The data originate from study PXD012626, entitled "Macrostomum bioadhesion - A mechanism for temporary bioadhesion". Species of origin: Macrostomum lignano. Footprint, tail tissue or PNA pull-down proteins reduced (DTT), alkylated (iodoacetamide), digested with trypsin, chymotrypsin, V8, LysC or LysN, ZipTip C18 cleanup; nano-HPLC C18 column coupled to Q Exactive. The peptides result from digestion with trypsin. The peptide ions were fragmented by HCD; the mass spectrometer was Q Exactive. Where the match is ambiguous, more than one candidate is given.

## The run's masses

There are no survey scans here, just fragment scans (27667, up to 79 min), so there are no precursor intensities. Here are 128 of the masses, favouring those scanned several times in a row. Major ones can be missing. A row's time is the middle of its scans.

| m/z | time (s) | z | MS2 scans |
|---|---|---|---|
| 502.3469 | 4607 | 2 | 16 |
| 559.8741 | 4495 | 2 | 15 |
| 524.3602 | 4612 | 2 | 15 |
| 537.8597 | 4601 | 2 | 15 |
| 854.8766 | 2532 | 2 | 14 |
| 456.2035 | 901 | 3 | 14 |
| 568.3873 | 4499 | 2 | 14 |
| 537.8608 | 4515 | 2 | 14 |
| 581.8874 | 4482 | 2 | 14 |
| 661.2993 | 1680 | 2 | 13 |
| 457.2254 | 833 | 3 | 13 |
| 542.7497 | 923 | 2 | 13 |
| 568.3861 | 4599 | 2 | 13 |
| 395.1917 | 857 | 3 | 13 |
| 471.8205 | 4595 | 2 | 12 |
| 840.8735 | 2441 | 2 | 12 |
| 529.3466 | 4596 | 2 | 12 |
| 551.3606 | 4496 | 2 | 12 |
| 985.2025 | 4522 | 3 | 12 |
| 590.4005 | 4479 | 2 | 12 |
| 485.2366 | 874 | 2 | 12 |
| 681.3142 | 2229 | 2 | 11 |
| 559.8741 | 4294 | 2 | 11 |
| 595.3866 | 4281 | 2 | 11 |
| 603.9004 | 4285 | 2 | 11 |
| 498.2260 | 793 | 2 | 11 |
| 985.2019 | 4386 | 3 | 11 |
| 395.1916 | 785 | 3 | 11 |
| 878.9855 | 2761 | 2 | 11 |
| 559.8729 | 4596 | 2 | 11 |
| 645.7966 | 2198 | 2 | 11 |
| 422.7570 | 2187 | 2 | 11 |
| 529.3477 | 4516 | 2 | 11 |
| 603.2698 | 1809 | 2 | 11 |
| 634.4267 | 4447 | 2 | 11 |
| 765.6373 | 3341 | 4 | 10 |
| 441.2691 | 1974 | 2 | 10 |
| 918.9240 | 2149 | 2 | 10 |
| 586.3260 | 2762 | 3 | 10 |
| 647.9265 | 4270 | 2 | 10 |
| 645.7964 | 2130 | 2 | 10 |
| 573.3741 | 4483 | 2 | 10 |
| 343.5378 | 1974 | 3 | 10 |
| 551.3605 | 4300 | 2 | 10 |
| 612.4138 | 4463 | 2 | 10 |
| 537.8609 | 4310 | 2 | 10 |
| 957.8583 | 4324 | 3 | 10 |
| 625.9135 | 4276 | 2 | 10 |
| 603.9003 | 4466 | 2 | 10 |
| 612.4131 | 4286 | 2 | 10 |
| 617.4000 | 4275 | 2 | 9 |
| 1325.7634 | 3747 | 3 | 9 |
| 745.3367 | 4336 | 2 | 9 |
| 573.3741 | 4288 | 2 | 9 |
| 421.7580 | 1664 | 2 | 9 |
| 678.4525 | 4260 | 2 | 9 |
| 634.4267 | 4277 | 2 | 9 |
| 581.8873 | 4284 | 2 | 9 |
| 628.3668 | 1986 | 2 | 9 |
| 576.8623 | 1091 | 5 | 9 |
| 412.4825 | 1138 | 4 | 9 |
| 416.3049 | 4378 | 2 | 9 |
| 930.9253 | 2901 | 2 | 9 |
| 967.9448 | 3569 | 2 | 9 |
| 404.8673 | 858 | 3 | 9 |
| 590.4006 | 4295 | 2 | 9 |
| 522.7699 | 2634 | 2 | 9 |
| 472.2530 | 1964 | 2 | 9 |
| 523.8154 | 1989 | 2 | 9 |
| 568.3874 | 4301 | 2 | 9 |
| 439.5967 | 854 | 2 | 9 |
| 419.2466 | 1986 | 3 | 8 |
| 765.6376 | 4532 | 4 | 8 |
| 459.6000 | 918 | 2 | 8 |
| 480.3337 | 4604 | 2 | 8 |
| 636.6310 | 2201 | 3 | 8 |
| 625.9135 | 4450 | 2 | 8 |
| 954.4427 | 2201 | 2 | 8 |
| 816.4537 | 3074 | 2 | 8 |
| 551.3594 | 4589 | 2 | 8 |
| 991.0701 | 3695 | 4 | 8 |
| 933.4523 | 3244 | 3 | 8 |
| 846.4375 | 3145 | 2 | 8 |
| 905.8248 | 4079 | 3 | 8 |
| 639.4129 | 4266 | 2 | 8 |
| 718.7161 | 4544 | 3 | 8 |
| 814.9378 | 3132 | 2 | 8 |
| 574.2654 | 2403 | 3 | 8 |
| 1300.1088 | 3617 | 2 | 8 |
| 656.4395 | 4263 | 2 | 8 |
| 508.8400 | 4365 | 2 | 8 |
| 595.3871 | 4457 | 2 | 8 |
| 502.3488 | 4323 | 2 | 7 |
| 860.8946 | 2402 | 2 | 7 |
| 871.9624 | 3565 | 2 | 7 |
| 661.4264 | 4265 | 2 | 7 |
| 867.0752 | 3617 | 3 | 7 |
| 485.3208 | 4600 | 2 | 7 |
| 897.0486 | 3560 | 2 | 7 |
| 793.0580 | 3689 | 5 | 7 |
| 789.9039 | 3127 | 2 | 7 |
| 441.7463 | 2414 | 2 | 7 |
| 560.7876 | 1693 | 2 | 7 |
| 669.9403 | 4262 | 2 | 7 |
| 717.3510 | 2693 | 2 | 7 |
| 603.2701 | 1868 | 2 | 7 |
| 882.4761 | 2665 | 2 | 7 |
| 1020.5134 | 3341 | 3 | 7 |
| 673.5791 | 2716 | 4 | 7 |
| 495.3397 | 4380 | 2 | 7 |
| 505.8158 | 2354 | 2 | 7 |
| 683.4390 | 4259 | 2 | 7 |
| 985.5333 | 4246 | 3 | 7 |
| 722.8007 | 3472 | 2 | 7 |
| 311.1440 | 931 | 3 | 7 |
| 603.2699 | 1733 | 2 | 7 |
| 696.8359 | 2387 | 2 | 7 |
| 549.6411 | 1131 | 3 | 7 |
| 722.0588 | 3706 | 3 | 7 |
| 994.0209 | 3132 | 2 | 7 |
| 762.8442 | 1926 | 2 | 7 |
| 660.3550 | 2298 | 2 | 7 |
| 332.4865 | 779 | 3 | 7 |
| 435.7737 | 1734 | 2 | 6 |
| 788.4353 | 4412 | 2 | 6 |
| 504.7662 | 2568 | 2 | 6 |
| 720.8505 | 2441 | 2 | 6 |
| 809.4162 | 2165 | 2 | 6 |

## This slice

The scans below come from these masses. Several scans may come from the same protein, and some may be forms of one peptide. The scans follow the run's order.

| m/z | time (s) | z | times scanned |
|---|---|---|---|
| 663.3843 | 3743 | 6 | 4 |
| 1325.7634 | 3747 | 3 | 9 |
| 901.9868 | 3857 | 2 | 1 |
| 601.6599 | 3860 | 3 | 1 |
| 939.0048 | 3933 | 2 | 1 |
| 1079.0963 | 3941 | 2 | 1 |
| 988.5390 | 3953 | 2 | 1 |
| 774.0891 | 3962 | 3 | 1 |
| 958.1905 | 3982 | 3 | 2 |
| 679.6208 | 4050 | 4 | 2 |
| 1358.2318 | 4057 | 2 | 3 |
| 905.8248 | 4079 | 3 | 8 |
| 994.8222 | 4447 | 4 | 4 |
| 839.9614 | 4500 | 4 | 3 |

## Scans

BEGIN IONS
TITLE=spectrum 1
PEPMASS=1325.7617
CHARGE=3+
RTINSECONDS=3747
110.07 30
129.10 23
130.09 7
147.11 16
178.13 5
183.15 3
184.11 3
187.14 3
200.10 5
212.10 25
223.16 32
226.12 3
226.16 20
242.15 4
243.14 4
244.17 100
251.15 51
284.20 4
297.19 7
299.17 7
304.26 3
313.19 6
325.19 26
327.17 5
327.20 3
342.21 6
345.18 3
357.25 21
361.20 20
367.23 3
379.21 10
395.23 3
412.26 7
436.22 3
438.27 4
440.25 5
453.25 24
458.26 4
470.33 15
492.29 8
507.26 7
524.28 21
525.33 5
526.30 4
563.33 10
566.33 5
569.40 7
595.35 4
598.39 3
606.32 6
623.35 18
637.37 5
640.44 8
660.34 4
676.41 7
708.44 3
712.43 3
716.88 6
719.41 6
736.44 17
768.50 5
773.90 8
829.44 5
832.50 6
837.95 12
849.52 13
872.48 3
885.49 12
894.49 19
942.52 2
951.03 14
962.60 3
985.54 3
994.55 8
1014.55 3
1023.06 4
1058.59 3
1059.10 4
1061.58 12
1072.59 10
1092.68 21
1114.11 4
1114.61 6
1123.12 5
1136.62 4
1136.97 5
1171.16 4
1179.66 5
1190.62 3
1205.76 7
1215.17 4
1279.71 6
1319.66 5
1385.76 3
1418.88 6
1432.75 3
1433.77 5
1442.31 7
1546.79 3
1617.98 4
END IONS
Peptide candidates:
* HLQLAIRNDEELNKLLSGVTIAQGGVLPNIQAVLLPK | confident
Ions assigned: 244.17: y2+; 251.15: b2+; 223.16: a2+; 110.07: immonium H; 325.19: internal LPN; 212.10: internal PN; 453.25: internal PNIQ; 129.10: y1-H2O+; 1092.68: y10+; 524.28: internal PNIQA; 357.25: y3+; 226.16: y2-H2O+; 361.20: b3-H2O+; 894.49: b15++; 623.35: internal PNIQAV; 147.11: y1+; 470.33: y4+; 951.03: b16++; 885.49: b15-H2O++; 1061.58: b9+; 837.95: b14++; 563.33: b5+; 379.21: b3+; 1072.59: b19++; 492.29: b4+; 773.90: b13++; 640.44: y6+; 994.55: b17++; 1205.76: y11+; 412.26: internal IQAV; 299.17: internal QAV; 1442.31: b27++; 130.09: y1-NH3+; 676.41: b6+; 569.40: y5+; 1418.88: y14+; 313.19: internal QLA; 716.88: b12++; 1114.61: b20-NH3++; 1179.66: b21++; 200.10: internal AQ; 768.50: y7+; 1123.12: b20++; 829.44: b14-NH3++; 1319.66: b11+; 438.27: internal LPNI; 242.15: internal LQ; 660.34: b11++; 1023.06: b18++; 1617.98: y16+; 284.20: internal AVL; 1114.11: b20-H2O++; 243.14: internal NK; 1215.17: b22++; 345.18: internal SGVT; 1432.75: b12+; 1385.76: b26++; 184.11: internal PN-CO; 367.23: internal GVLP; 1014.55: b18-NH3++; 985.54: b17-H2O++; 1546.79: b13+; 1190.62: b10+; 327.20: internal GGVL; 942.52: b16-NH3++

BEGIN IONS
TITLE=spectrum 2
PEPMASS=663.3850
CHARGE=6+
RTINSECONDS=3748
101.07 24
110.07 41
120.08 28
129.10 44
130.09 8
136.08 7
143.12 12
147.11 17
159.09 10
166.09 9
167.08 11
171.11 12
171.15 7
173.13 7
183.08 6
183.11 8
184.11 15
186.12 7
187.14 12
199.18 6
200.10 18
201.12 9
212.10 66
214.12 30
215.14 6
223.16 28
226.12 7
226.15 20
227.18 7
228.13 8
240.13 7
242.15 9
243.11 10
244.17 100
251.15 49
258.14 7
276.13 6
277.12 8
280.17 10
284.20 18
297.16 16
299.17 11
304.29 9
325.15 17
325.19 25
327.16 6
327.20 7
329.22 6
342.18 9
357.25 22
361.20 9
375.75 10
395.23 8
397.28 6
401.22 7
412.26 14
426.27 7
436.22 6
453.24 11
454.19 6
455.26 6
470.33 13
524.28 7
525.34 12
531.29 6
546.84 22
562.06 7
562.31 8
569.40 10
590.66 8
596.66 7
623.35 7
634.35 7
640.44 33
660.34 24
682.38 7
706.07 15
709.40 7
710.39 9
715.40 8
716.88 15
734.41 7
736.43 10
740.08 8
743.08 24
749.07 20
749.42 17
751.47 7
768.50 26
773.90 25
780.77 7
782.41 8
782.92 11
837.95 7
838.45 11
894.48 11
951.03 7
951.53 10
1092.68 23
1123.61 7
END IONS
Same neutral mass as scan 1, in a different charge state and at about the same time. Shared peaks include scan 1's y1+, y2+, y3+, y4+, y5+, y6+, y7+ and y10+.
Peptide candidates:
* HLQLAIRNDEELNKLLSGVTIAQGGVLPNIQAVLLPK | confident
Ions assigned: 244.17: y2+; 251.15: b2+; 129.10: y1-H2O+; 110.07: immonium H; 640.44: y6+; 214.12: internal GGV; 223.16: a2+; 768.50: y7+; 325.19: internal LPN; 773.90: b13++; 101.07: immonium Q; 660.34: b11++; 1092.68: y10+; 546.84: y10++; 357.25: y3+; 226.15: y2-H2O+; 284.20: internal AVL; 147.11: y1+; 716.88: b12++; 412.26: internal IQAV; 470.33: y4+; 838.45: b14++ isotope; 299.17: internal QAV; 453.24: internal PNIQ; 894.48: b15++; 569.40: y5+; 243.11: internal QGG; 951.53: b16++ isotope; 361.20: b3-H2O+; 342.18: internal QGGV; 715.40: b19+++; 130.09: y1-NH3+; 524.28: internal PNIQA; 258.14: internal LSG; 596.66: b15+++; 682.38: b18+++; 837.95: b14++; 327.20: internal GGVL; 951.03: b16++; 623.35: internal PNIQAV; 634.35: b16+++; 240.13: internal LSG-H2O; 426.27: internal LQLA; 751.47: y7-NH3+; 531.29: b9++; 397.28: internal AVLL

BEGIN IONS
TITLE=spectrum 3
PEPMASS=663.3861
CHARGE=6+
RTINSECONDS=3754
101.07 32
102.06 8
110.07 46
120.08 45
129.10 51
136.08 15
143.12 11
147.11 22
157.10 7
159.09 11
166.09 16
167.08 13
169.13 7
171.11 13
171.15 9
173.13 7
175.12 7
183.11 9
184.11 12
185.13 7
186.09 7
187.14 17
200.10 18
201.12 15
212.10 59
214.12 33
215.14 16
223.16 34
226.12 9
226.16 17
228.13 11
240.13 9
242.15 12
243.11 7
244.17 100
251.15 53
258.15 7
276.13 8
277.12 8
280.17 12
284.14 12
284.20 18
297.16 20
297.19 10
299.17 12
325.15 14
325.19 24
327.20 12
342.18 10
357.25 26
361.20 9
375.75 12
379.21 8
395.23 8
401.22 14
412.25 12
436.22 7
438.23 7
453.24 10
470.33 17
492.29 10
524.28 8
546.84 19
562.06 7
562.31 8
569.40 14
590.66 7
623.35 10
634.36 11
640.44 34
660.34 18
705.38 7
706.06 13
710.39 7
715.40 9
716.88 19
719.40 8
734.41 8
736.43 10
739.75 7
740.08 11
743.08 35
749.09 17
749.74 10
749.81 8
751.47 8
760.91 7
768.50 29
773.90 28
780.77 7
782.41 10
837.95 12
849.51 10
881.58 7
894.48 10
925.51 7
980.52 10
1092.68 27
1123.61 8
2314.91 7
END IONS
The same precursor as scan 2 and at about the same time. Shared peaks include scan 2's y2+, y3+, y4+, y5+, y6+, y7+, y10+ and y10++.
Peptide candidates:
* HLQLAIRNDEELNKLLSGVTIAQGGVLPNIQAVLLPK | confident
Ions assigned: 244.17: y2+; 251.15: b2+; 129.10: y1-H2O+; 110.07: immonium H; 640.44: y6+; 223.16: a2+; 214.12: internal GGV; 101.07: immonium Q; 768.50: y7+; 773.90: b13++; 1092.68: y10+; 357.25: y3+; 325.19: internal LPN; 147.11: y1+; 546.84: y10++; 716.88: b12++; 284.20: internal AVL; 660.34: b11++; 226.16: y2-H2O+; 470.33: y4+; 749.09: b20+++; 569.40: y5+; 412.25: internal IQAV; 299.17: internal QAV; 837.95: b14++; 327.20: internal GGVL; 634.36: b16+++; 453.24: internal PNIQ; 342.18: internal QGGV; 492.29: b4+; 623.35: internal PNIQAV; 361.20: b3-H2O+; 240.13: internal LSG-H2O; 715.40: b19+++; 379.21: b3+; 524.28: internal PNIQA; 751.47: y7-NH3+; 102.06: immonium E; 881.58: y8+; 243.11: internal QGG; 258.15: internal LSG

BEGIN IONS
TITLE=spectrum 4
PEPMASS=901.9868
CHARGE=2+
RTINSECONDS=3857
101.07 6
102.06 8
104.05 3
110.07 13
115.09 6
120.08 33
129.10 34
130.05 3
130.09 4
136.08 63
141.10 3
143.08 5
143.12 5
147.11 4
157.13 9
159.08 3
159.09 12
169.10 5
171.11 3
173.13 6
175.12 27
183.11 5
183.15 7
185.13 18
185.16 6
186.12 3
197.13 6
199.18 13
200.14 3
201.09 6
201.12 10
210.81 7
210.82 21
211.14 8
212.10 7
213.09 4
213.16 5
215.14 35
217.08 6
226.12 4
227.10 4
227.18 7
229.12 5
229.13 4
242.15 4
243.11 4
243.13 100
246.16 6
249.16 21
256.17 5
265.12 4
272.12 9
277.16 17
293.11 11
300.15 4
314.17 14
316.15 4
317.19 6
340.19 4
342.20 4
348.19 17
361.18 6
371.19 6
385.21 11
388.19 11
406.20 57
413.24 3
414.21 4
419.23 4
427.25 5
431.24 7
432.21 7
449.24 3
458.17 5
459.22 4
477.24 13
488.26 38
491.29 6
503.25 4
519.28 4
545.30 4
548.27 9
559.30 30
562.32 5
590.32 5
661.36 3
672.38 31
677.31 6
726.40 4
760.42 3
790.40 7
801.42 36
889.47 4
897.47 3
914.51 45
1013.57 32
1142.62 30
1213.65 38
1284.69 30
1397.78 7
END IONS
Peptide candidates:
* LEYLAAEVLELAGNAAR | confident
Ions assigned: 243.13: b2+; 136.08: immonium Y; 406.20: b3+; 914.51: y9+; 488.26: y5+; 1213.65: y12+; 801.42: y8+; 215.14: a2+; 1013.57: y10+; 672.38: y7+; 1142.62: y11+; 559.30: y6+; 1284.69: y13+; 175.12: y1+; 249.16: internal YL-CO; 185.13: internal LA; 277.16: internal YL; 348.19: internal YLA; 314.17: internal ELA; 477.24: internal EYLA; 388.19: b3-H2O+; 293.11: internal EY; 385.21: internal LAAE; 201.12: internal EV-CO; 157.13: internal LA-CO; 272.12: internal AAE; 102.06: immonium E; 431.24: y4+; 1397.78: y14+; 790.40: b7+; 201.09: internal AE; 115.09: internal AA-CO; 246.16: y2+; 371.19: internal AAEV; 491.29: a4+; 317.19: y3+; 185.16: internal VL-CO; 427.25: internal LELA; 143.08: internal AA; 562.32: a5+; 229.12: internal EV; 590.32: b5+; 213.16: internal VL; 256.17: internal LAA; 414.21: y4-NH3+; 342.20: internal EVL; 265.12: internal EY-CO; 519.28: b4+; 889.47: b8+; 242.15: internal LAG; 243.11: internal AGN; 229.13: y2-NH3+; 300.15: internal AEV; 419.23: internal YLAA; 413.24: internal AEVL; 661.36: b6+; 897.47: y9-NH3+; 449.24: y9-NH3++

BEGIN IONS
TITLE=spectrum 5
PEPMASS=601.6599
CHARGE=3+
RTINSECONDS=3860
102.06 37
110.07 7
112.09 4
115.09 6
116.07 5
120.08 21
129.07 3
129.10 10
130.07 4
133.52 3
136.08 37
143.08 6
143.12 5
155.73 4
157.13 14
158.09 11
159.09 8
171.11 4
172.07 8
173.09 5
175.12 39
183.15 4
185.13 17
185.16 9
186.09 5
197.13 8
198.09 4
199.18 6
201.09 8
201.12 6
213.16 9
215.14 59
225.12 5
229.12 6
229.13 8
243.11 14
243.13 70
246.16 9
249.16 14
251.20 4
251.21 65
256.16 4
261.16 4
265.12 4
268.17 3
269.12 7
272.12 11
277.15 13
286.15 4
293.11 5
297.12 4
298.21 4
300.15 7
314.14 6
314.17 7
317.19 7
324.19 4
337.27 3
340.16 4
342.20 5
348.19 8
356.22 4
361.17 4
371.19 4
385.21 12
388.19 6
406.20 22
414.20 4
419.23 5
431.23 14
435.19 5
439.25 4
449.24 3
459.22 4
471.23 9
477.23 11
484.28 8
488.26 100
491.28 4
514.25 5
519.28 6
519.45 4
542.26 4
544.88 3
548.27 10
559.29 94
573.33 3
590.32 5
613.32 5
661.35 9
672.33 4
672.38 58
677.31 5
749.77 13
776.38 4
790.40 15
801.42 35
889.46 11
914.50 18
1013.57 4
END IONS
The same neutral mass as scan 4, in a different charge state and at about the same time. Shared peaks include scan 4's y3+, y4+, y5+, y6+, y7+, y8+, y9+ and y10+.
Peptide candidates:
* LEYLAAEVLELAGNAAR | confident
Ions assigned: 488.26: y5+; 559.29: y6+; 243.13: b2+; 215.14: a2+; 672.38: y7+; 175.12: y1+; 136.08: immonium Y; 102.06: immonium E; 801.42: y8+; 406.20: b3+; 914.50: y9+; 185.13: internal LA; 790.40: b7+; 431.23: y4+; 243.11: internal AGN; 157.13: internal LA-CO; 249.16: internal YL-CO; 277.15: internal YL; 385.21: internal LAAE; 477.23: internal EYLA; 272.12: internal AAE; 889.46: b8+; 158.09: y1-NH3+; 471.23: y5-NH3+; 246.16: y2+; 661.35: b6+; 213.16: internal VL; 185.16: internal VL-CO; 201.09: internal AE; 172.07: internal GN; 348.19: internal YLA; 229.13: y2-NH3+; 300.15: internal AEV; 317.19: y3+; 314.17: internal ELA; 115.09: internal AA-CO; 143.08: internal AA; 388.19: b3-H2O+; 519.28: b4+; 229.12: internal EV; 201.12: internal EV-CO; 314.14: internal AGNA; 342.20: internal EVL; 186.09: internal NA; 590.32: b5+; 419.23: internal YLAA; 225.12: b2-H2O+; 293.11: internal EY; 173.09: internal AE-CO; 491.28: a4+; 371.19: internal AAEV; 112.09: immonium R-NH3; 356.22: internal LEL; 1013.57: y10+; 414.20: y4-NH3+; 256.16: internal LAA; 324.19: internal EVL-H2O; 265.12: internal EY-CO; 449.24: y9-NH3++; 129.07: internal AG

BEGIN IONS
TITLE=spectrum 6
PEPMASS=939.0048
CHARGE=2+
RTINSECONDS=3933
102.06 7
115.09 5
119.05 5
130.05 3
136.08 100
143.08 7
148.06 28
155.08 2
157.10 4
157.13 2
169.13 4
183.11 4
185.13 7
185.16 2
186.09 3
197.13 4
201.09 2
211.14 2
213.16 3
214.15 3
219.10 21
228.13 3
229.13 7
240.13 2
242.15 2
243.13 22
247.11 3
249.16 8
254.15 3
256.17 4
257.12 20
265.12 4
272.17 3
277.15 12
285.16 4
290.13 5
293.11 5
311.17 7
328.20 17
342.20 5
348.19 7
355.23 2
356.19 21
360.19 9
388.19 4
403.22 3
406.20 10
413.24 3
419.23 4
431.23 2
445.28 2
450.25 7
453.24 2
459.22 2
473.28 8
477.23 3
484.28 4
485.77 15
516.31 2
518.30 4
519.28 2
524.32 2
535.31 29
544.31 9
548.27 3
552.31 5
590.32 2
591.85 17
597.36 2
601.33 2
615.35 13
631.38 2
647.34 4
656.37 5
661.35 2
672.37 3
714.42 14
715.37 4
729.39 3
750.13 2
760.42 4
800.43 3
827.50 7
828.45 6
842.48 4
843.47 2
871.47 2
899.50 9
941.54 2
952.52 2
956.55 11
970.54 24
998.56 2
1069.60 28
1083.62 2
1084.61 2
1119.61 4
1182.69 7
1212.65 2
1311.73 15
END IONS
Peptide candidates:
* VGAGAPVYLAAVLEYLAAE | confident
Ions assigned: 136.08: immonium Y; 1069.60: b12+; 148.06: y1+; 970.54: b11+; 243.13: internal LE; 219.10: y2+; 356.19: b5+; 257.12: internal GAGA; 328.20: a5+; 1311.73: b14+; 615.35: internal PVYLAA; 277.15: internal YL; 406.20: internal LEY; 360.19: internal PVY; 544.31: internal PVYLA; 899.50: b10+; 249.16: internal YL-CO; 473.28: internal PVYL; 348.19: internal YLA; 143.08: internal AA; 1182.69: b13+; 185.13: internal LA; 102.06: immonium E; 828.45: b9+; 290.13: y3+; 293.11: internal EY; 552.31: b7+; 115.09: internal AA-CO; 342.20: internal VLE; 197.13: internal PV; 388.19: internal LEY-H2O; 419.23: internal YLAA; 157.10: b2+; 169.13: internal PV-CO; 265.12: internal EY-CO; 285.16: b4+; 256.17: internal LAA; 130.05: y1-H2O+; 186.09: internal GAG; 213.16: internal VL; 403.22: y4+; 477.23: internal EYLA; 413.24: internal AVLE; 548.27: y5-H2O+; 228.13: b3+; 453.24: b6+; 242.15: internal AAV; 201.09: y2-H2O+; 952.52: b11-H2O+; 431.23: internal APVY; 185.16: internal VL-CO; 355.23: internal LAAV; 519.28: internal LEYL; 157.13: internal LA-CO; 524.32: a7+

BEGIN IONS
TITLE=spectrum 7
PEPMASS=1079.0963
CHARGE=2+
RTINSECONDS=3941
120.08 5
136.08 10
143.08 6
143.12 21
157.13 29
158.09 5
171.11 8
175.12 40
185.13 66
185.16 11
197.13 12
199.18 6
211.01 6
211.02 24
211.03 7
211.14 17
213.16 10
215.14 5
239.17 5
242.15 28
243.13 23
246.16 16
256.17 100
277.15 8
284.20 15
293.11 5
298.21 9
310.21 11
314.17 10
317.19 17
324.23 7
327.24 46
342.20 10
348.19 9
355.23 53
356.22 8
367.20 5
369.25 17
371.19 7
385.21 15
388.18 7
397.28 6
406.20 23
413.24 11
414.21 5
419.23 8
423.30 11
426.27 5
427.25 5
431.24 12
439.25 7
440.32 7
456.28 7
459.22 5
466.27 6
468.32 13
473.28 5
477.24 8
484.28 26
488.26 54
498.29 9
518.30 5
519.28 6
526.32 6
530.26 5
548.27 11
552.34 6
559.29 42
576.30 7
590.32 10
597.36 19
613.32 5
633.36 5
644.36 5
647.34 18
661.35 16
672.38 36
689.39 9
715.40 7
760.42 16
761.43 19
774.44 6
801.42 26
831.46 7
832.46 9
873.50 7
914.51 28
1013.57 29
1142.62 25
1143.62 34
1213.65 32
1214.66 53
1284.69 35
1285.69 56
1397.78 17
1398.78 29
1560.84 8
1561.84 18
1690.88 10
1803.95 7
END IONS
Compared with scan 4, this peptide measures about 354.22 Da heavier. Recurring here: scan 4's y7+, y8+, y9+, y10+, y11+, y12+, y13+ and y14+. Moved by the same mass: scan 4's b2+ to 597.36 (b6+ here), b3+ to 760.42 (b7+ here), b4+ to 873.50 (b8+ here).
Peptide candidates:
* LAAVLEYLAAEVLELAGNAAR | confident
Ions assigned: 256.17: b3+; 185.13: b2+; 488.26: y5+; 355.23: b4+; 327.24: a4+; 559.29: y6+; 175.12: y1+; 672.38: y7+; 1284.69: y13+; 1143.62: y11+ isotope; 1213.65: y12+; 157.13: a2+; 1013.57: y10+; 242.15: internal AAV; 914.51: y9+; 801.42: y8+; 1142.62: y11+; 243.13: internal LE; 406.20: internal LEY; 143.12: internal AV-CO; 597.36: b6+; 317.19: y3+; 1397.78: y14+; 760.42: b7+; 246.16: y2+; 284.20: internal AVL; 385.21: internal LAAE; 468.32: b5+; 431.24: y4+; 185.16: internal VL-CO; 413.24: internal AVLE; 136.08: immonium Y; 314.17: internal ELA; 213.16: internal VL; 342.20: internal VLE; 348.19: internal YLA; 477.24: internal EYLA; 171.11: internal AV; 1560.84: y15+; 277.15: internal YL; 419.23: internal YLAA; 356.22: internal LEL; 873.50: b8+; 440.32: a5+; 371.19: internal AAEV; 388.18: internal LEY-H2O; 143.08: internal AA; 519.28: internal LEYL; 293.11: internal EY; 414.21: y4-NH3+; 158.09: y1-NH3+; 427.25: internal LELA; 215.14: internal LE-CO

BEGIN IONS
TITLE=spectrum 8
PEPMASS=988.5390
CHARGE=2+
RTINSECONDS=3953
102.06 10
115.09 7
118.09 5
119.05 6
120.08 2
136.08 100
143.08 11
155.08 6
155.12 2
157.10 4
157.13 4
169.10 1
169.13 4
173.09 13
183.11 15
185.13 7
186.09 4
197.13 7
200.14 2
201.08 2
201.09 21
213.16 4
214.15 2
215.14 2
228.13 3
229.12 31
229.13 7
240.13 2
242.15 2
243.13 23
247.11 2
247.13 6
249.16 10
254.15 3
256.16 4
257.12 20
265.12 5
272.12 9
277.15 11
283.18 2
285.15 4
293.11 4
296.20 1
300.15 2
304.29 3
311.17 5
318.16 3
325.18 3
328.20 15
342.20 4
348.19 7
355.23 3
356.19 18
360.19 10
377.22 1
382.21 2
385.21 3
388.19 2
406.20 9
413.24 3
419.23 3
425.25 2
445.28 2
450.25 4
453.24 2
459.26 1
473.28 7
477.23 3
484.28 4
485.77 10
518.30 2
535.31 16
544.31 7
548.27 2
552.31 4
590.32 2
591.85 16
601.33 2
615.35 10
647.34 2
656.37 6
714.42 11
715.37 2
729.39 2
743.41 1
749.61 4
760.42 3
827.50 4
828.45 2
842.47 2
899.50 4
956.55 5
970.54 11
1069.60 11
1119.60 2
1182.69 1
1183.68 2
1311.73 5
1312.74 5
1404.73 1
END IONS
Against scan 6, this peptide measures about 99.07 Da heavier. Recurring here: scan 6's b5+, b6+, b7+, b10+, b11+, b12+, b13+ and b14+. Shifted by that mass: scan 6's y1+ to 247.13 (y2+ here), y2+ to 318.16 (y3+ here).
Peptide candidates:
* VGAGAPVYLAAVLEYLAAEV | confident
Ions assigned: 136.08: immonium Y; 229.12: y2-H2O+; 257.12: internal GAGA; 356.19: b5+; 328.20: a5+; 1069.60: b12+; 970.54: b11+; 360.19: internal PVY; 615.35: internal PVYLAA; 102.06: immonium E; 406.20: internal LEY; 272.12: internal AAE; 544.31: internal PVYLA; 348.19: internal YLA; 473.28: internal PVYL; 247.13: y2+; 1312.74: b14+ isotope; 1311.73: b14+; 118.09: y1+; 186.09: internal GAG; 484.28: y5-H2O+; 342.20: internal VLE; 552.31: b7+; 285.15: b4+; 899.50: b10+; 157.10: b2+; 256.16: internal LAA; 385.21: internal LAAE; 318.16: y3+; 325.18: internal GAPV; 477.23: internal EYLA; 355.23: internal LAAV; 228.13: b3+; 413.24: internal AVLE; 419.23: internal YLAA; 647.34: y6-H2O+; 388.19: internal LEY-H2O; 453.24: b6+; 242.15: internal AAV; 715.37: b8+; 425.25: a6+; 200.14: a3+; 300.15: y3-H2O+; 1182.69: b13+

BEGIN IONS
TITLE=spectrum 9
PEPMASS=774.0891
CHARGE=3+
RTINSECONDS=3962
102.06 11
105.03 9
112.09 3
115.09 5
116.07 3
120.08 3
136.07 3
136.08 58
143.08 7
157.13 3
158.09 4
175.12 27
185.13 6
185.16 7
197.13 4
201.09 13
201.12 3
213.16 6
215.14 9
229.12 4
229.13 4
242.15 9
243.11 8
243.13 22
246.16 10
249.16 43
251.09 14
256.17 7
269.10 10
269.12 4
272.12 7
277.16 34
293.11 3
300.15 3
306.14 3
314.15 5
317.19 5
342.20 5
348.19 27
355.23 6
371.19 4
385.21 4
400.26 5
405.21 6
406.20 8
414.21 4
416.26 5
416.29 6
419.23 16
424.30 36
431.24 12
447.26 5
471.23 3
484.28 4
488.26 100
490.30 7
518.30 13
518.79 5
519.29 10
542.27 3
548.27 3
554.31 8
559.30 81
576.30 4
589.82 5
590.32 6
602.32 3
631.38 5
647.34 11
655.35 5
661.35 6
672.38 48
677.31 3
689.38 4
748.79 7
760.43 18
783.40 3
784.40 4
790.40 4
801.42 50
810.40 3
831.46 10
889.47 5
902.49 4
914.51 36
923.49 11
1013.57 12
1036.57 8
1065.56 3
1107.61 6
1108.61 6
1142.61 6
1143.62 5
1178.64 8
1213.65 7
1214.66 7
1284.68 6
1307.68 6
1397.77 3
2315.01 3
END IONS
Compared with scan 7, the neutral mass is about 163.07 Da heavier. Recurring here: scan 7's y7+, y8+, y9+, y10+, y11+, y12+, y13+ and y14+. Shifted by that mass: scan 7's b2+ to 348.19 (b3+ here), b3+ to 419.23 (b4+ here), b4+ to 518.30 (b5+ here), b5+ to 631.38 (b6+ here), b6+ to 760.43 (b7+ here).
Peptide candidates:
* YLAAVLEYLAAEVLELAGNAAR | confident
Ions assigned: 488.26: y5+; 559.30: y6+; 136.08: immonium Y; 801.42: y8+; 672.38: y7+; 249.16: a2+; 914.51: y9+; 277.16: b2+; 175.12: y1+; 348.19: b3+; 243.13: internal LE; 760.43: b7+; 419.23: b4+; 518.30: b5+; 201.09: internal AE; 1013.57: y10+; 431.24: y4+; 923.49: b8+; 102.06: immonium E; 246.16: y2+; 215.14: internal LE-CO; 242.15: internal AAV; 243.11: internal AGN; 406.20: internal LEY; 1036.57: b9+; 1178.64: b11+; 256.17: internal LAA; 272.12: internal AAE; 143.08: internal AA; 185.16: internal VL-CO; 490.30: a5+; 1214.66: y12+ isotope; 1213.65: y12+; 1284.68: y13+; 1108.61: b10+ isotope; 1107.61: b10+; 1142.61: y11+; 1307.68: b12+; 185.13: internal LA; 355.23: internal LAAV; 213.16: internal VL; 317.19: y3+; 631.38: b6+; 342.20: internal VLE; 314.15: internal AGNA; 655.35: y7-NH3+; 115.09: internal AA-CO; 371.19: internal AAEV; 158.09: y1-NH3+; 784.40: y8-NH3+; 229.13: y2-NH3+; 385.21: internal LAAE; 414.21: y4-NH3+; 229.12: internal EV; 471.23: y5-NH3+; 542.27: y6-NH3+; 783.40: y8-H2O+; 1397.77: y14+; 201.12: internal EV-CO; 293.11: internal EY; 157.13: internal LA-CO; 112.09: immonium R-NH3

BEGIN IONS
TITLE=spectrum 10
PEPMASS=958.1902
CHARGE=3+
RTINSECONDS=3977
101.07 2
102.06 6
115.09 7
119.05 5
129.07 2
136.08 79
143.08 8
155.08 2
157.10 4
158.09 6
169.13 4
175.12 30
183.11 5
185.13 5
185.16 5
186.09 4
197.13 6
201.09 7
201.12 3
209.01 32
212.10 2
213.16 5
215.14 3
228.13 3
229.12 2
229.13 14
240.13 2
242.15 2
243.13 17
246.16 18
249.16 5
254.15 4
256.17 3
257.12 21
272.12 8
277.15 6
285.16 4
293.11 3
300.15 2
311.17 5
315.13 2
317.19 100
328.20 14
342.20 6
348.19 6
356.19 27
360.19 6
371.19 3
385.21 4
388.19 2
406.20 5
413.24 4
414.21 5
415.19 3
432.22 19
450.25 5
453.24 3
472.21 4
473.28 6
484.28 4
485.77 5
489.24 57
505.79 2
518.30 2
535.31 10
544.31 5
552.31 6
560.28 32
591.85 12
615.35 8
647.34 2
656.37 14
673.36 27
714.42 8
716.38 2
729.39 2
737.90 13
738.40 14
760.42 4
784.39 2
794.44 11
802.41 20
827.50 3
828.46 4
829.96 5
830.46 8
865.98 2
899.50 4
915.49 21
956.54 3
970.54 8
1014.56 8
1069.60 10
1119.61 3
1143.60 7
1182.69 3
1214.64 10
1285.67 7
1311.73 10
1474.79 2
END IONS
Against scan 9, this peptide measures about 552.30 Da heavier. The peaks in common include scan 9's y1+, y2+ and y3+.
Peptide candidates:
* VGAGAPVYLAAVLEYLAAEVLELAGN(+0.98)AAR | confident
Ions assigned: 317.19: y3+; 136.08: immonium Y; 489.24: y5+; 560.28: y6+; 175.12: y1+; 673.36: y7+; 356.19: b5+; 257.12: internal GAGA; 915.49: y9+; 802.41: y8+; 432.22: y4+; 246.16: y2+; 243.13: internal LE; 328.20: a5+; 229.13: y2-NH3+; 1311.73: b14+; 1214.64: y12+; 1069.60: b12+; 970.54: b11+; 1014.56: y10+; 615.35: internal PVYLAA; 143.08: internal AA; 272.12: internal AAE; 1285.67: y13+; 201.09: internal AE; 115.09: internal AA-CO; 1143.60: y11+; 360.19: internal PVY; 277.15: internal YL; 158.09: y1-NH3+; 552.31: b7+; 342.20: internal VLE; 473.28: internal PVYL; 197.13: internal PV; 348.19: internal YLA; 102.06: immonium E; 544.31: internal PVYLA; 213.16: internal VL; 185.16: internal VL-CO; 414.21: y4-H2O+; 249.16: internal YL-CO; 185.13: internal LA; 406.20: internal LEY; 186.09: internal GAG; 899.50: b10+; 472.21: y5-NH3+; 385.21: internal LAAE; 157.10: b2+; 413.24: internal AVLE; 828.46: b9+; 169.13: internal PV-CO; 285.16: b4+; 415.19: y4-NH3+; 201.12: internal EV-CO; 371.19: internal AAEV; 1182.69: b13+; 215.14: internal LE-CO; 293.11: internal EY; 228.13: b3+; 453.24: b6+; 256.17: internal LAA; 300.15: internal AEV; 129.07: internal GA; 784.39: y8-H2O+; 101.07: internal GA-CO; 388.19: internal LEY-H2O; 315.13: internal AGN(+0.98)A; 229.12: internal EV; 242.15: internal AAV; 1474.79: b15+

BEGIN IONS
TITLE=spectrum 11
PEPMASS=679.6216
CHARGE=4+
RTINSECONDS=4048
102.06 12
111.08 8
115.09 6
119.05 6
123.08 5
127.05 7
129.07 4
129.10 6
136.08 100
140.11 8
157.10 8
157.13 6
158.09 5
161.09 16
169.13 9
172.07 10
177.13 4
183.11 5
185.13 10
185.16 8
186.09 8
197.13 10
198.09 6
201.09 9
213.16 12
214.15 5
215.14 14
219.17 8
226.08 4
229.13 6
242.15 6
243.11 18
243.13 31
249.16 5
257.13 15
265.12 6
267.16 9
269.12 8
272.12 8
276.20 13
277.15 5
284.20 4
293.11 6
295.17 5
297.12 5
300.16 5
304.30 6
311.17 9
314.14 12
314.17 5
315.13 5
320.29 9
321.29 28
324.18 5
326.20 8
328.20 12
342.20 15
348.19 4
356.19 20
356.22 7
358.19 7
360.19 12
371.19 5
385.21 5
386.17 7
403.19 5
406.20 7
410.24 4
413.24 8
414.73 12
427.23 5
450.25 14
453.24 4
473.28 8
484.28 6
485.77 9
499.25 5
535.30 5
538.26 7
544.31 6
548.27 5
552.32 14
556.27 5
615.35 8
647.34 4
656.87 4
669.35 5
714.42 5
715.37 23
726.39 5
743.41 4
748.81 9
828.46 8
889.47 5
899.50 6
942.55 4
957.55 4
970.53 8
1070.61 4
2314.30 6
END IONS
Against scan 8, the neutral mass is about 739.39 Da heavier. The peaks in common include that scan's b2+, b5+, b6+, b7+, b8+, b10+ and b11+.
Peptide candidates:
* VGAGAPVYLAAVLEYLAAEVLELAGNAA | fairly confident
Ions assigned: 136.08: immonium Y; 715.37: b8+; 356.19: b5+; 243.11: internal AGN; 161.09: y2+; 257.13: y3-H2O+; 342.20: internal VLE; 552.32: b7+; 314.14: y4-H2O+; 328.20: a5+; 102.06: immonium E; 360.19: internal PVY; 970.53: b11+; 615.35: internal PVYLAA; 186.09: internal GAG; 828.46: b9+; 157.10: b2+; 413.24: internal AVLE; 473.28: internal PVYL; 272.12: internal AAE; 406.20: internal LEY; 386.17: y5-NH3+; 356.22: internal LEL; 242.15: internal AAV; 544.31: internal PVYLA; 899.50: b10+; 129.10: a2+; 371.19: internal AAEV; 499.25: y6-NH3+; 300.16: internal AEV; 385.21: internal LAAE; 403.19: y5+; 314.17: internal ELA; 315.13: y4-NH3+; 453.24: b6+; 348.19: internal YLA; 284.20: internal AVL

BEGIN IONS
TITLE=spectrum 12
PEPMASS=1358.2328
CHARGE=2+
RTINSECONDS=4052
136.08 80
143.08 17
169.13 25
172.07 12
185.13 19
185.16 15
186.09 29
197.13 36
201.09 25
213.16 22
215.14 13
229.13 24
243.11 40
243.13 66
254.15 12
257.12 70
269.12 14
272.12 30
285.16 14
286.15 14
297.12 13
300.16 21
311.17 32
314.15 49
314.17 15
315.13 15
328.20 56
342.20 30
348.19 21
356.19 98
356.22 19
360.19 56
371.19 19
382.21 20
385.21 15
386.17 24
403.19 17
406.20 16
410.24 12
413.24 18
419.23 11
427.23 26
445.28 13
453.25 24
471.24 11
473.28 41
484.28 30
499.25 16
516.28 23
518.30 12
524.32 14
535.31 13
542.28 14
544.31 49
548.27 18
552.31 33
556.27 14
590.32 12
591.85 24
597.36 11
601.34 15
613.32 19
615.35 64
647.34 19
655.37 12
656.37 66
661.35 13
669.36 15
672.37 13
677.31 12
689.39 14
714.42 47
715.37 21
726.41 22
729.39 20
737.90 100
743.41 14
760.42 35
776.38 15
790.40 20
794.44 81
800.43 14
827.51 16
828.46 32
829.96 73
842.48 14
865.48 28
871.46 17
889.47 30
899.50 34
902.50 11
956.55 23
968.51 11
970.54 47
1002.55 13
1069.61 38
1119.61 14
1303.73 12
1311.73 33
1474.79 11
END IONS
The same neutral mass as scan 11, in a different charge state and at about the same time. The peaks in common include scan 11's b5+, b6+, b7+, b9+, b10+, b11+ and y5+.
Peptide candidates:
* VGAGAPVYLAAVLEYLAAEVLELAGNAA | fairly confident
Ions assigned: 356.19: b5+; 136.08: immonium Y; 257.12: y3-H2O+; 615.35: internal PVYLAA; 328.20: a5+; 360.19: internal PVY; 544.31: internal PVYLA; 314.15: y4-H2O+; 970.54: b11+; 473.28: internal PVYL; 243.11: internal AGN; 1069.61: b12+; 899.50: b10+; 552.31: b7+; 1311.73: b14+; 828.46: b9+; 342.20: internal VLE; 272.12: internal AAE; 186.09: internal GAG; 386.17: y5-NH3+; 453.25: b6+; 516.28: y6+; 348.19: internal YLA; 300.16: internal AEV; 356.22: internal LEL; 371.19: internal AAEV; 413.24: internal AVLE; 143.08: y2-H2O+; 403.19: y5+; 406.20: internal LEY; 499.25: y6-NH3+; 385.21: internal LAAE; 315.13: y4-NH3+; 314.17: internal ELA; 285.16: b4+; 524.32: a7+; 1474.79: b15+; 471.24: internal EVLE; 968.51: y10-H2O+; 419.23: internal YLAA

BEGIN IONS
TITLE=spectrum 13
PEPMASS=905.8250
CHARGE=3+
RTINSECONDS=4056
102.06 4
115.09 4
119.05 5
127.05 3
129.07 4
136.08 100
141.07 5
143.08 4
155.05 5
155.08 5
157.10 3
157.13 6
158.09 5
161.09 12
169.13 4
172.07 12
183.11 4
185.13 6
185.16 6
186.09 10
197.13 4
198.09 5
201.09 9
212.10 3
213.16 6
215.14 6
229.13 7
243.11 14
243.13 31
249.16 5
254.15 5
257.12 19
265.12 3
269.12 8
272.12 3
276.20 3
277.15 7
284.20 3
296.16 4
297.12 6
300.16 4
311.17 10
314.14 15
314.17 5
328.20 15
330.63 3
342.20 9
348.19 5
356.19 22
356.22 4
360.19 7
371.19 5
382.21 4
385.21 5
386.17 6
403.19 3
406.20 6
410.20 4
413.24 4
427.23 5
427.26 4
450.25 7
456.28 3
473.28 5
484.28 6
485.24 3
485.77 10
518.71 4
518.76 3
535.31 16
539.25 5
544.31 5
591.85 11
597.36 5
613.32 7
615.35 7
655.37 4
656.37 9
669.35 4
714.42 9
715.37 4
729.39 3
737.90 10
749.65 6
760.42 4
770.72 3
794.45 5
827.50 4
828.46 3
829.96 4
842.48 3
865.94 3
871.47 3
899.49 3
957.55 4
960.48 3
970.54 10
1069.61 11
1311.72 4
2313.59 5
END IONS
The same neutral mass as scan 12, in a different charge state and at about the same time. The peaks in common include that scan's b5+, b9+, b10+, b11+, b12+, b14+ and y5+.
Peptide candidates:
* VGAGAPVYLAAVLEYLAAEVLELAGNAA | fairly confident
Ions assigned: 136.08: immonium Y; 356.19: b5+; 257.12: y3-H2O+; 328.20: a5+; 314.14: y4-H2O+; 243.11: internal AGN; 161.09: y2+; 1069.61: b12+; 970.54: b11+; 186.09: internal GAG; 342.20: internal VLE; 615.35: internal PVYLAA; 360.19: internal PVY; 386.17: y5-NH3+; 406.20: internal LEY; 473.28: internal PVYL; 348.19: internal YLA; 544.31: internal PVYLA; 385.21: internal LAAE; 371.19: internal AAEV; 715.37: b8+; 413.24: internal AVLE; 102.06: immonium E; 356.22: internal LEL; 143.08: y2-H2O+; 300.16: internal AEV; 1311.72: b14+; 427.26: internal LELA; 828.46: b9+; 403.19: y5+; 272.12: internal AAE; 157.10: b2+; 899.49: b10+; 284.20: internal AVL

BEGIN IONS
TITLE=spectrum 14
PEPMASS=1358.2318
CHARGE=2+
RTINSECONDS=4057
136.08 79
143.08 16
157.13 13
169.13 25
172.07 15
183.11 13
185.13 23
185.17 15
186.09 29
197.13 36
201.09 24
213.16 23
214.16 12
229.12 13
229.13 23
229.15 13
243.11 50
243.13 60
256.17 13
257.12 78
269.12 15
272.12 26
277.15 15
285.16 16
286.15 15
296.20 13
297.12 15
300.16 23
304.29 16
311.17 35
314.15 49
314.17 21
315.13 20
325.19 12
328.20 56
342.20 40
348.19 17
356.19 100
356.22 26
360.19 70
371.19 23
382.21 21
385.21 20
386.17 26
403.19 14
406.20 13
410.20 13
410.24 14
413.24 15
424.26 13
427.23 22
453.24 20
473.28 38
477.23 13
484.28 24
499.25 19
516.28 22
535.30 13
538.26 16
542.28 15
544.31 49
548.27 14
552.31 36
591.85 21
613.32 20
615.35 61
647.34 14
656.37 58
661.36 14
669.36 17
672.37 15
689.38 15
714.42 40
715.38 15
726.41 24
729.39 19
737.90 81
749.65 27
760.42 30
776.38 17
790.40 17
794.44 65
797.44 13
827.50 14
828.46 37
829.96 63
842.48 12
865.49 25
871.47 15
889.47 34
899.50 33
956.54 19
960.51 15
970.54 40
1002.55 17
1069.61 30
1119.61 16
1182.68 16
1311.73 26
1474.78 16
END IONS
Same precursor as scan 12 and at about the same time. Shared peaks include scan 12's b9+, b10+, b11+, b12+, b14+, b15+, y5+ and y6+.
Peptide candidates:
* VGAGAPVYLAAVLEYLAAEVLELAGNAA | confident
Ions assigned: 356.19: b5+; 136.08: immonium Y; 257.12: y3-H2O+; 360.19: internal PVY; 615.35: internal PVYLAA; 328.20: a5+; 243.11: internal AGN; 544.31: internal PVYLA; 314.15: y4-H2O+; 342.20: internal VLE; 970.54: b11+; 473.28: internal PVYL; 828.46: b9+; 552.31: b7+; 899.50: b10+; 1069.61: b12+; 186.09: internal GAG; 272.12: internal AAE; 356.22: internal LEL; 1311.73: b14+; 386.17: y5-NH3+; 371.19: internal AAEV; 300.16: internal AEV; 516.28: y6+; 314.17: internal ELA; 315.13: y4-NH3+; 385.21: internal LAAE; 453.24: b6+; 499.25: y6-NH3+; 348.19: internal YLA; 1474.78: b15+; 285.16: b4+; 1182.68: b13+; 143.08: y2-H2O+; 715.38: b8+; 413.24: internal AVLE; 403.19: y5+; 406.20: internal LEY; 256.17: internal LAA; 477.23: internal EYLA; 325.19: internal GAPV

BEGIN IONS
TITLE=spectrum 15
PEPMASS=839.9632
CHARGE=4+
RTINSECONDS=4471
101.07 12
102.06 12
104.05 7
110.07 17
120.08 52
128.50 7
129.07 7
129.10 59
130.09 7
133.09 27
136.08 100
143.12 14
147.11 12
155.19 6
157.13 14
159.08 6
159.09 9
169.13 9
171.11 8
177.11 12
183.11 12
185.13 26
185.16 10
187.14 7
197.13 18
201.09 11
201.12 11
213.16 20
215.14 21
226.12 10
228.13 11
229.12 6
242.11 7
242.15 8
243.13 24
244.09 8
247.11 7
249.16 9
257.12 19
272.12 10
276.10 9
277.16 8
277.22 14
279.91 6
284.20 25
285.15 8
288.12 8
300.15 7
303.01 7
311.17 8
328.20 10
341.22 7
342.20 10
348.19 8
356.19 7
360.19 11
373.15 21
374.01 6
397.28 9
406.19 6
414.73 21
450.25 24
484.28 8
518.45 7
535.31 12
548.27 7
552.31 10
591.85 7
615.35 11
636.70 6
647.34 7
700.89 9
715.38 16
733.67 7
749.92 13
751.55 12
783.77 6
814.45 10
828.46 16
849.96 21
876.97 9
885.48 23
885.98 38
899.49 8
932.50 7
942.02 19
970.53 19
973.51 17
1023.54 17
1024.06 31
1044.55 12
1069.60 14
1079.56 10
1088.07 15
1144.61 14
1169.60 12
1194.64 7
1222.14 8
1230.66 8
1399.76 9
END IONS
Compared with scan 11, the neutral mass is about 641.37 Da heavier. Recurring here: scan 11's b5+, b7+, b8+, b9+, b10+ and b11+. Shifted by that mass: scan 11's y5+ to 1044.55 (y10+ here).
Peptide candidates:
* VGAGAPVYLAAVLEYLAAEVLELAGNAARDNKK | confident
Ions assigned: 136.08: immonium Y; 129.10: a2+; 885.98: y17++ isotope; 284.20: internal AVL; 885.48: y17++; 849.96: y16++; 257.12: internal NAA; 970.53: b11+; 942.02: y18++; 1023.54: y19++; 973.51: y9+; 828.46: b9+; 715.38: b8+; 1088.07: y20++; 1144.61: y21++; 1069.60: b12+; 749.92: y14++; 1044.55: y10+; 102.06: immonium E; 147.11: y1+; 360.19: internal PVY; 228.13: b3+; 615.35: internal PVYLAA; 226.12: internal GAP; 342.20: internal VLE; 328.20: a5+; 272.12: internal AAE; 552.31: b7+; 1079.56: y20-NH3++; 814.45: y15++; 1399.76: y13+; 876.97: y17-NH3++; 899.49: b10+; 285.15: b4+; 242.15: internal AAV; 348.19: internal YLA; 356.19: b5+; 130.09: y1-NH3+; 300.15: internal AEV; 406.19: internal LEY

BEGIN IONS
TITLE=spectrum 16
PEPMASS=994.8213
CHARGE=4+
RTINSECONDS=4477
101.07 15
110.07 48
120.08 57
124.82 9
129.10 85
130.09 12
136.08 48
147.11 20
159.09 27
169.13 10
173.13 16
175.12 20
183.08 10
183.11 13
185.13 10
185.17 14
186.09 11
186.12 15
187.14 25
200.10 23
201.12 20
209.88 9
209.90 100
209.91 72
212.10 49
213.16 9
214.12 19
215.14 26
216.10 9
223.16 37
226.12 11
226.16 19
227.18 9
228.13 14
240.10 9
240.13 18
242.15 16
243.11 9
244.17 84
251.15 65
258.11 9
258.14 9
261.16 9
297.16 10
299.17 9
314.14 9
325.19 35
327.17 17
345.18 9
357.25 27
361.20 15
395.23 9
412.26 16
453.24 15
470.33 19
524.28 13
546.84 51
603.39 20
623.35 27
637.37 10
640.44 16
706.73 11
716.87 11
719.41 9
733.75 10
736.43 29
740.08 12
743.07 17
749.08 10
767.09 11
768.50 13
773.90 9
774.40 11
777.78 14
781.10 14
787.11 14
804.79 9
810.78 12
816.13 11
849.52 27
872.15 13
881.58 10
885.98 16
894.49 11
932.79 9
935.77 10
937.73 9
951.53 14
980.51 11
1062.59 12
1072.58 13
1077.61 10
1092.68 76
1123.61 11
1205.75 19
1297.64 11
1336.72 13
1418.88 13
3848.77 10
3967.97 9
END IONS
Peptide candidates:
* HLQLAIRNDEELN(+0.98)KLLSGVTIAQGGVLPNIQAVLLPK | doubtful
* HLQLAIRN(+0.98)DEELNKLLSGVTIAQGGVLPNIQAVLLPK | doubtful
* HLQLAIRNDEELNKLLSGVTIAQ(+0.98)GGVLPNIQAVLLPK | doubtful
Positional isomers that this scan does not fully resolve.
Ions assigned, assuming the first: 129.10: y1-H2O+; 244.17: y2+; 1092.68: y10+; 251.15: b2+; 546.84: y10++; 110.07: immonium H; 223.16: a2+; 325.19: internal LPN; 623.35: internal PNIQAV; 357.25: y3+; 603.39: y11++; 147.11: y1+; 226.16: y2-H2O+; 470.33: y4+; 1205.75: y11+; 214.12: internal GGV; 240.13: internal LSG-H2O; 885.98: b15-H2O++; 640.44: y6+; 412.26: internal IQAV; 453.24: internal PNIQ; 361.20: b3-H2O+; 101.07: immonium Q; 787.11: b21+++; 951.53: b16++; 768.50: y7+; 524.28: internal PNIQA; 1336.72: b25++; 1418.88: y14+; 130.09: y1-NH3+; 810.78: b22+++; 1123.61: b20++; 716.87: b12++; 881.58: y8+; 243.11: internal QGG; 258.14: internal LSG; 299.17: internal QAV; 314.14: internal AQGG; 345.18: internal SGVT

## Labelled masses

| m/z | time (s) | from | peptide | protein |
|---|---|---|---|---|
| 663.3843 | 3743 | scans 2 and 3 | HLQLAIRNDEELNKLLSGVTIAQGGVLPNIQAVLLPK | Histone H2A (A0A267EPL1) |
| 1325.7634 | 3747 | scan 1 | HLQLAIRNDEELNKLLSGVTIAQGGVLPNIQAVLLPK | Histone H2A (A0A267EPL1) |
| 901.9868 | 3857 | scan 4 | LEYLAAEVLELAGNAAR | Histone H2A (A0A267EPL1) |
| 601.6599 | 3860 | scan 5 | LEYLAAEVLELAGNAAR | Histone H2A (A0A267EPL1) |
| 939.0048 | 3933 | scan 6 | VGAGAPVYLAAVLEYLAAE | Histone H2A (A0A267EPL1) |
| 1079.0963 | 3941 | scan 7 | LAAVLEYLAAEVLELAGNAAR | Histone H2A (A0A267EPL1) |
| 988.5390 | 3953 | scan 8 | VGAGAPVYLAAVLEYLAAEV | Histone H2A (A0A267EPL1) |
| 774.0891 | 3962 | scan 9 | YLAAVLEYLAAEVLELAGNAAR | Histone H2A (A0A267EPL1) |
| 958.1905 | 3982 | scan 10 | VGAGAPVYLAAVLEYLAAEVLELAGN(+0.98)AAR | Histone H2A (A0A267EPL1) |
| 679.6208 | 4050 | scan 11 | VGAGAPVYLAAVLEYLAAEVLELAGNAA | Histone H2A (A0A267EPL1) |
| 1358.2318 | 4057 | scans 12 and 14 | VGAGAPVYLAAVLEYLAAEVLELAGNAA | Histone H2A (A0A267EPL1) |
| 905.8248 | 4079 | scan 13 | VGAGAPVYLAAVLEYLAAEVLELAGNAA | Histone H2A (A0A267EPL1) |
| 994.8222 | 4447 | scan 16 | HLQLAIRNDEELN(+0.98)KLLSGVTIAQGGVLPNIQAVLLPK (only a guess) | Histone H2A (A0A267EPL1), if the peptide is right |
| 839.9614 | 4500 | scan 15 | VGAGAPVYLAAVLEYLAAEVLELAGNAARDNKK | Histone H2A (A0A267EPL1) |

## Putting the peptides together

- Scans 1, 2, 3, 4, 5, 6, 7, 8, 9, 10, 11, 12, 13, 14 and 15: 9 peptides of Histone H2A (BOX15_Mlig006486g1, A0A267EPL1). These scans cover residues 61-93 and 100-136 of its 144 residues. Scan 16 may belong here too.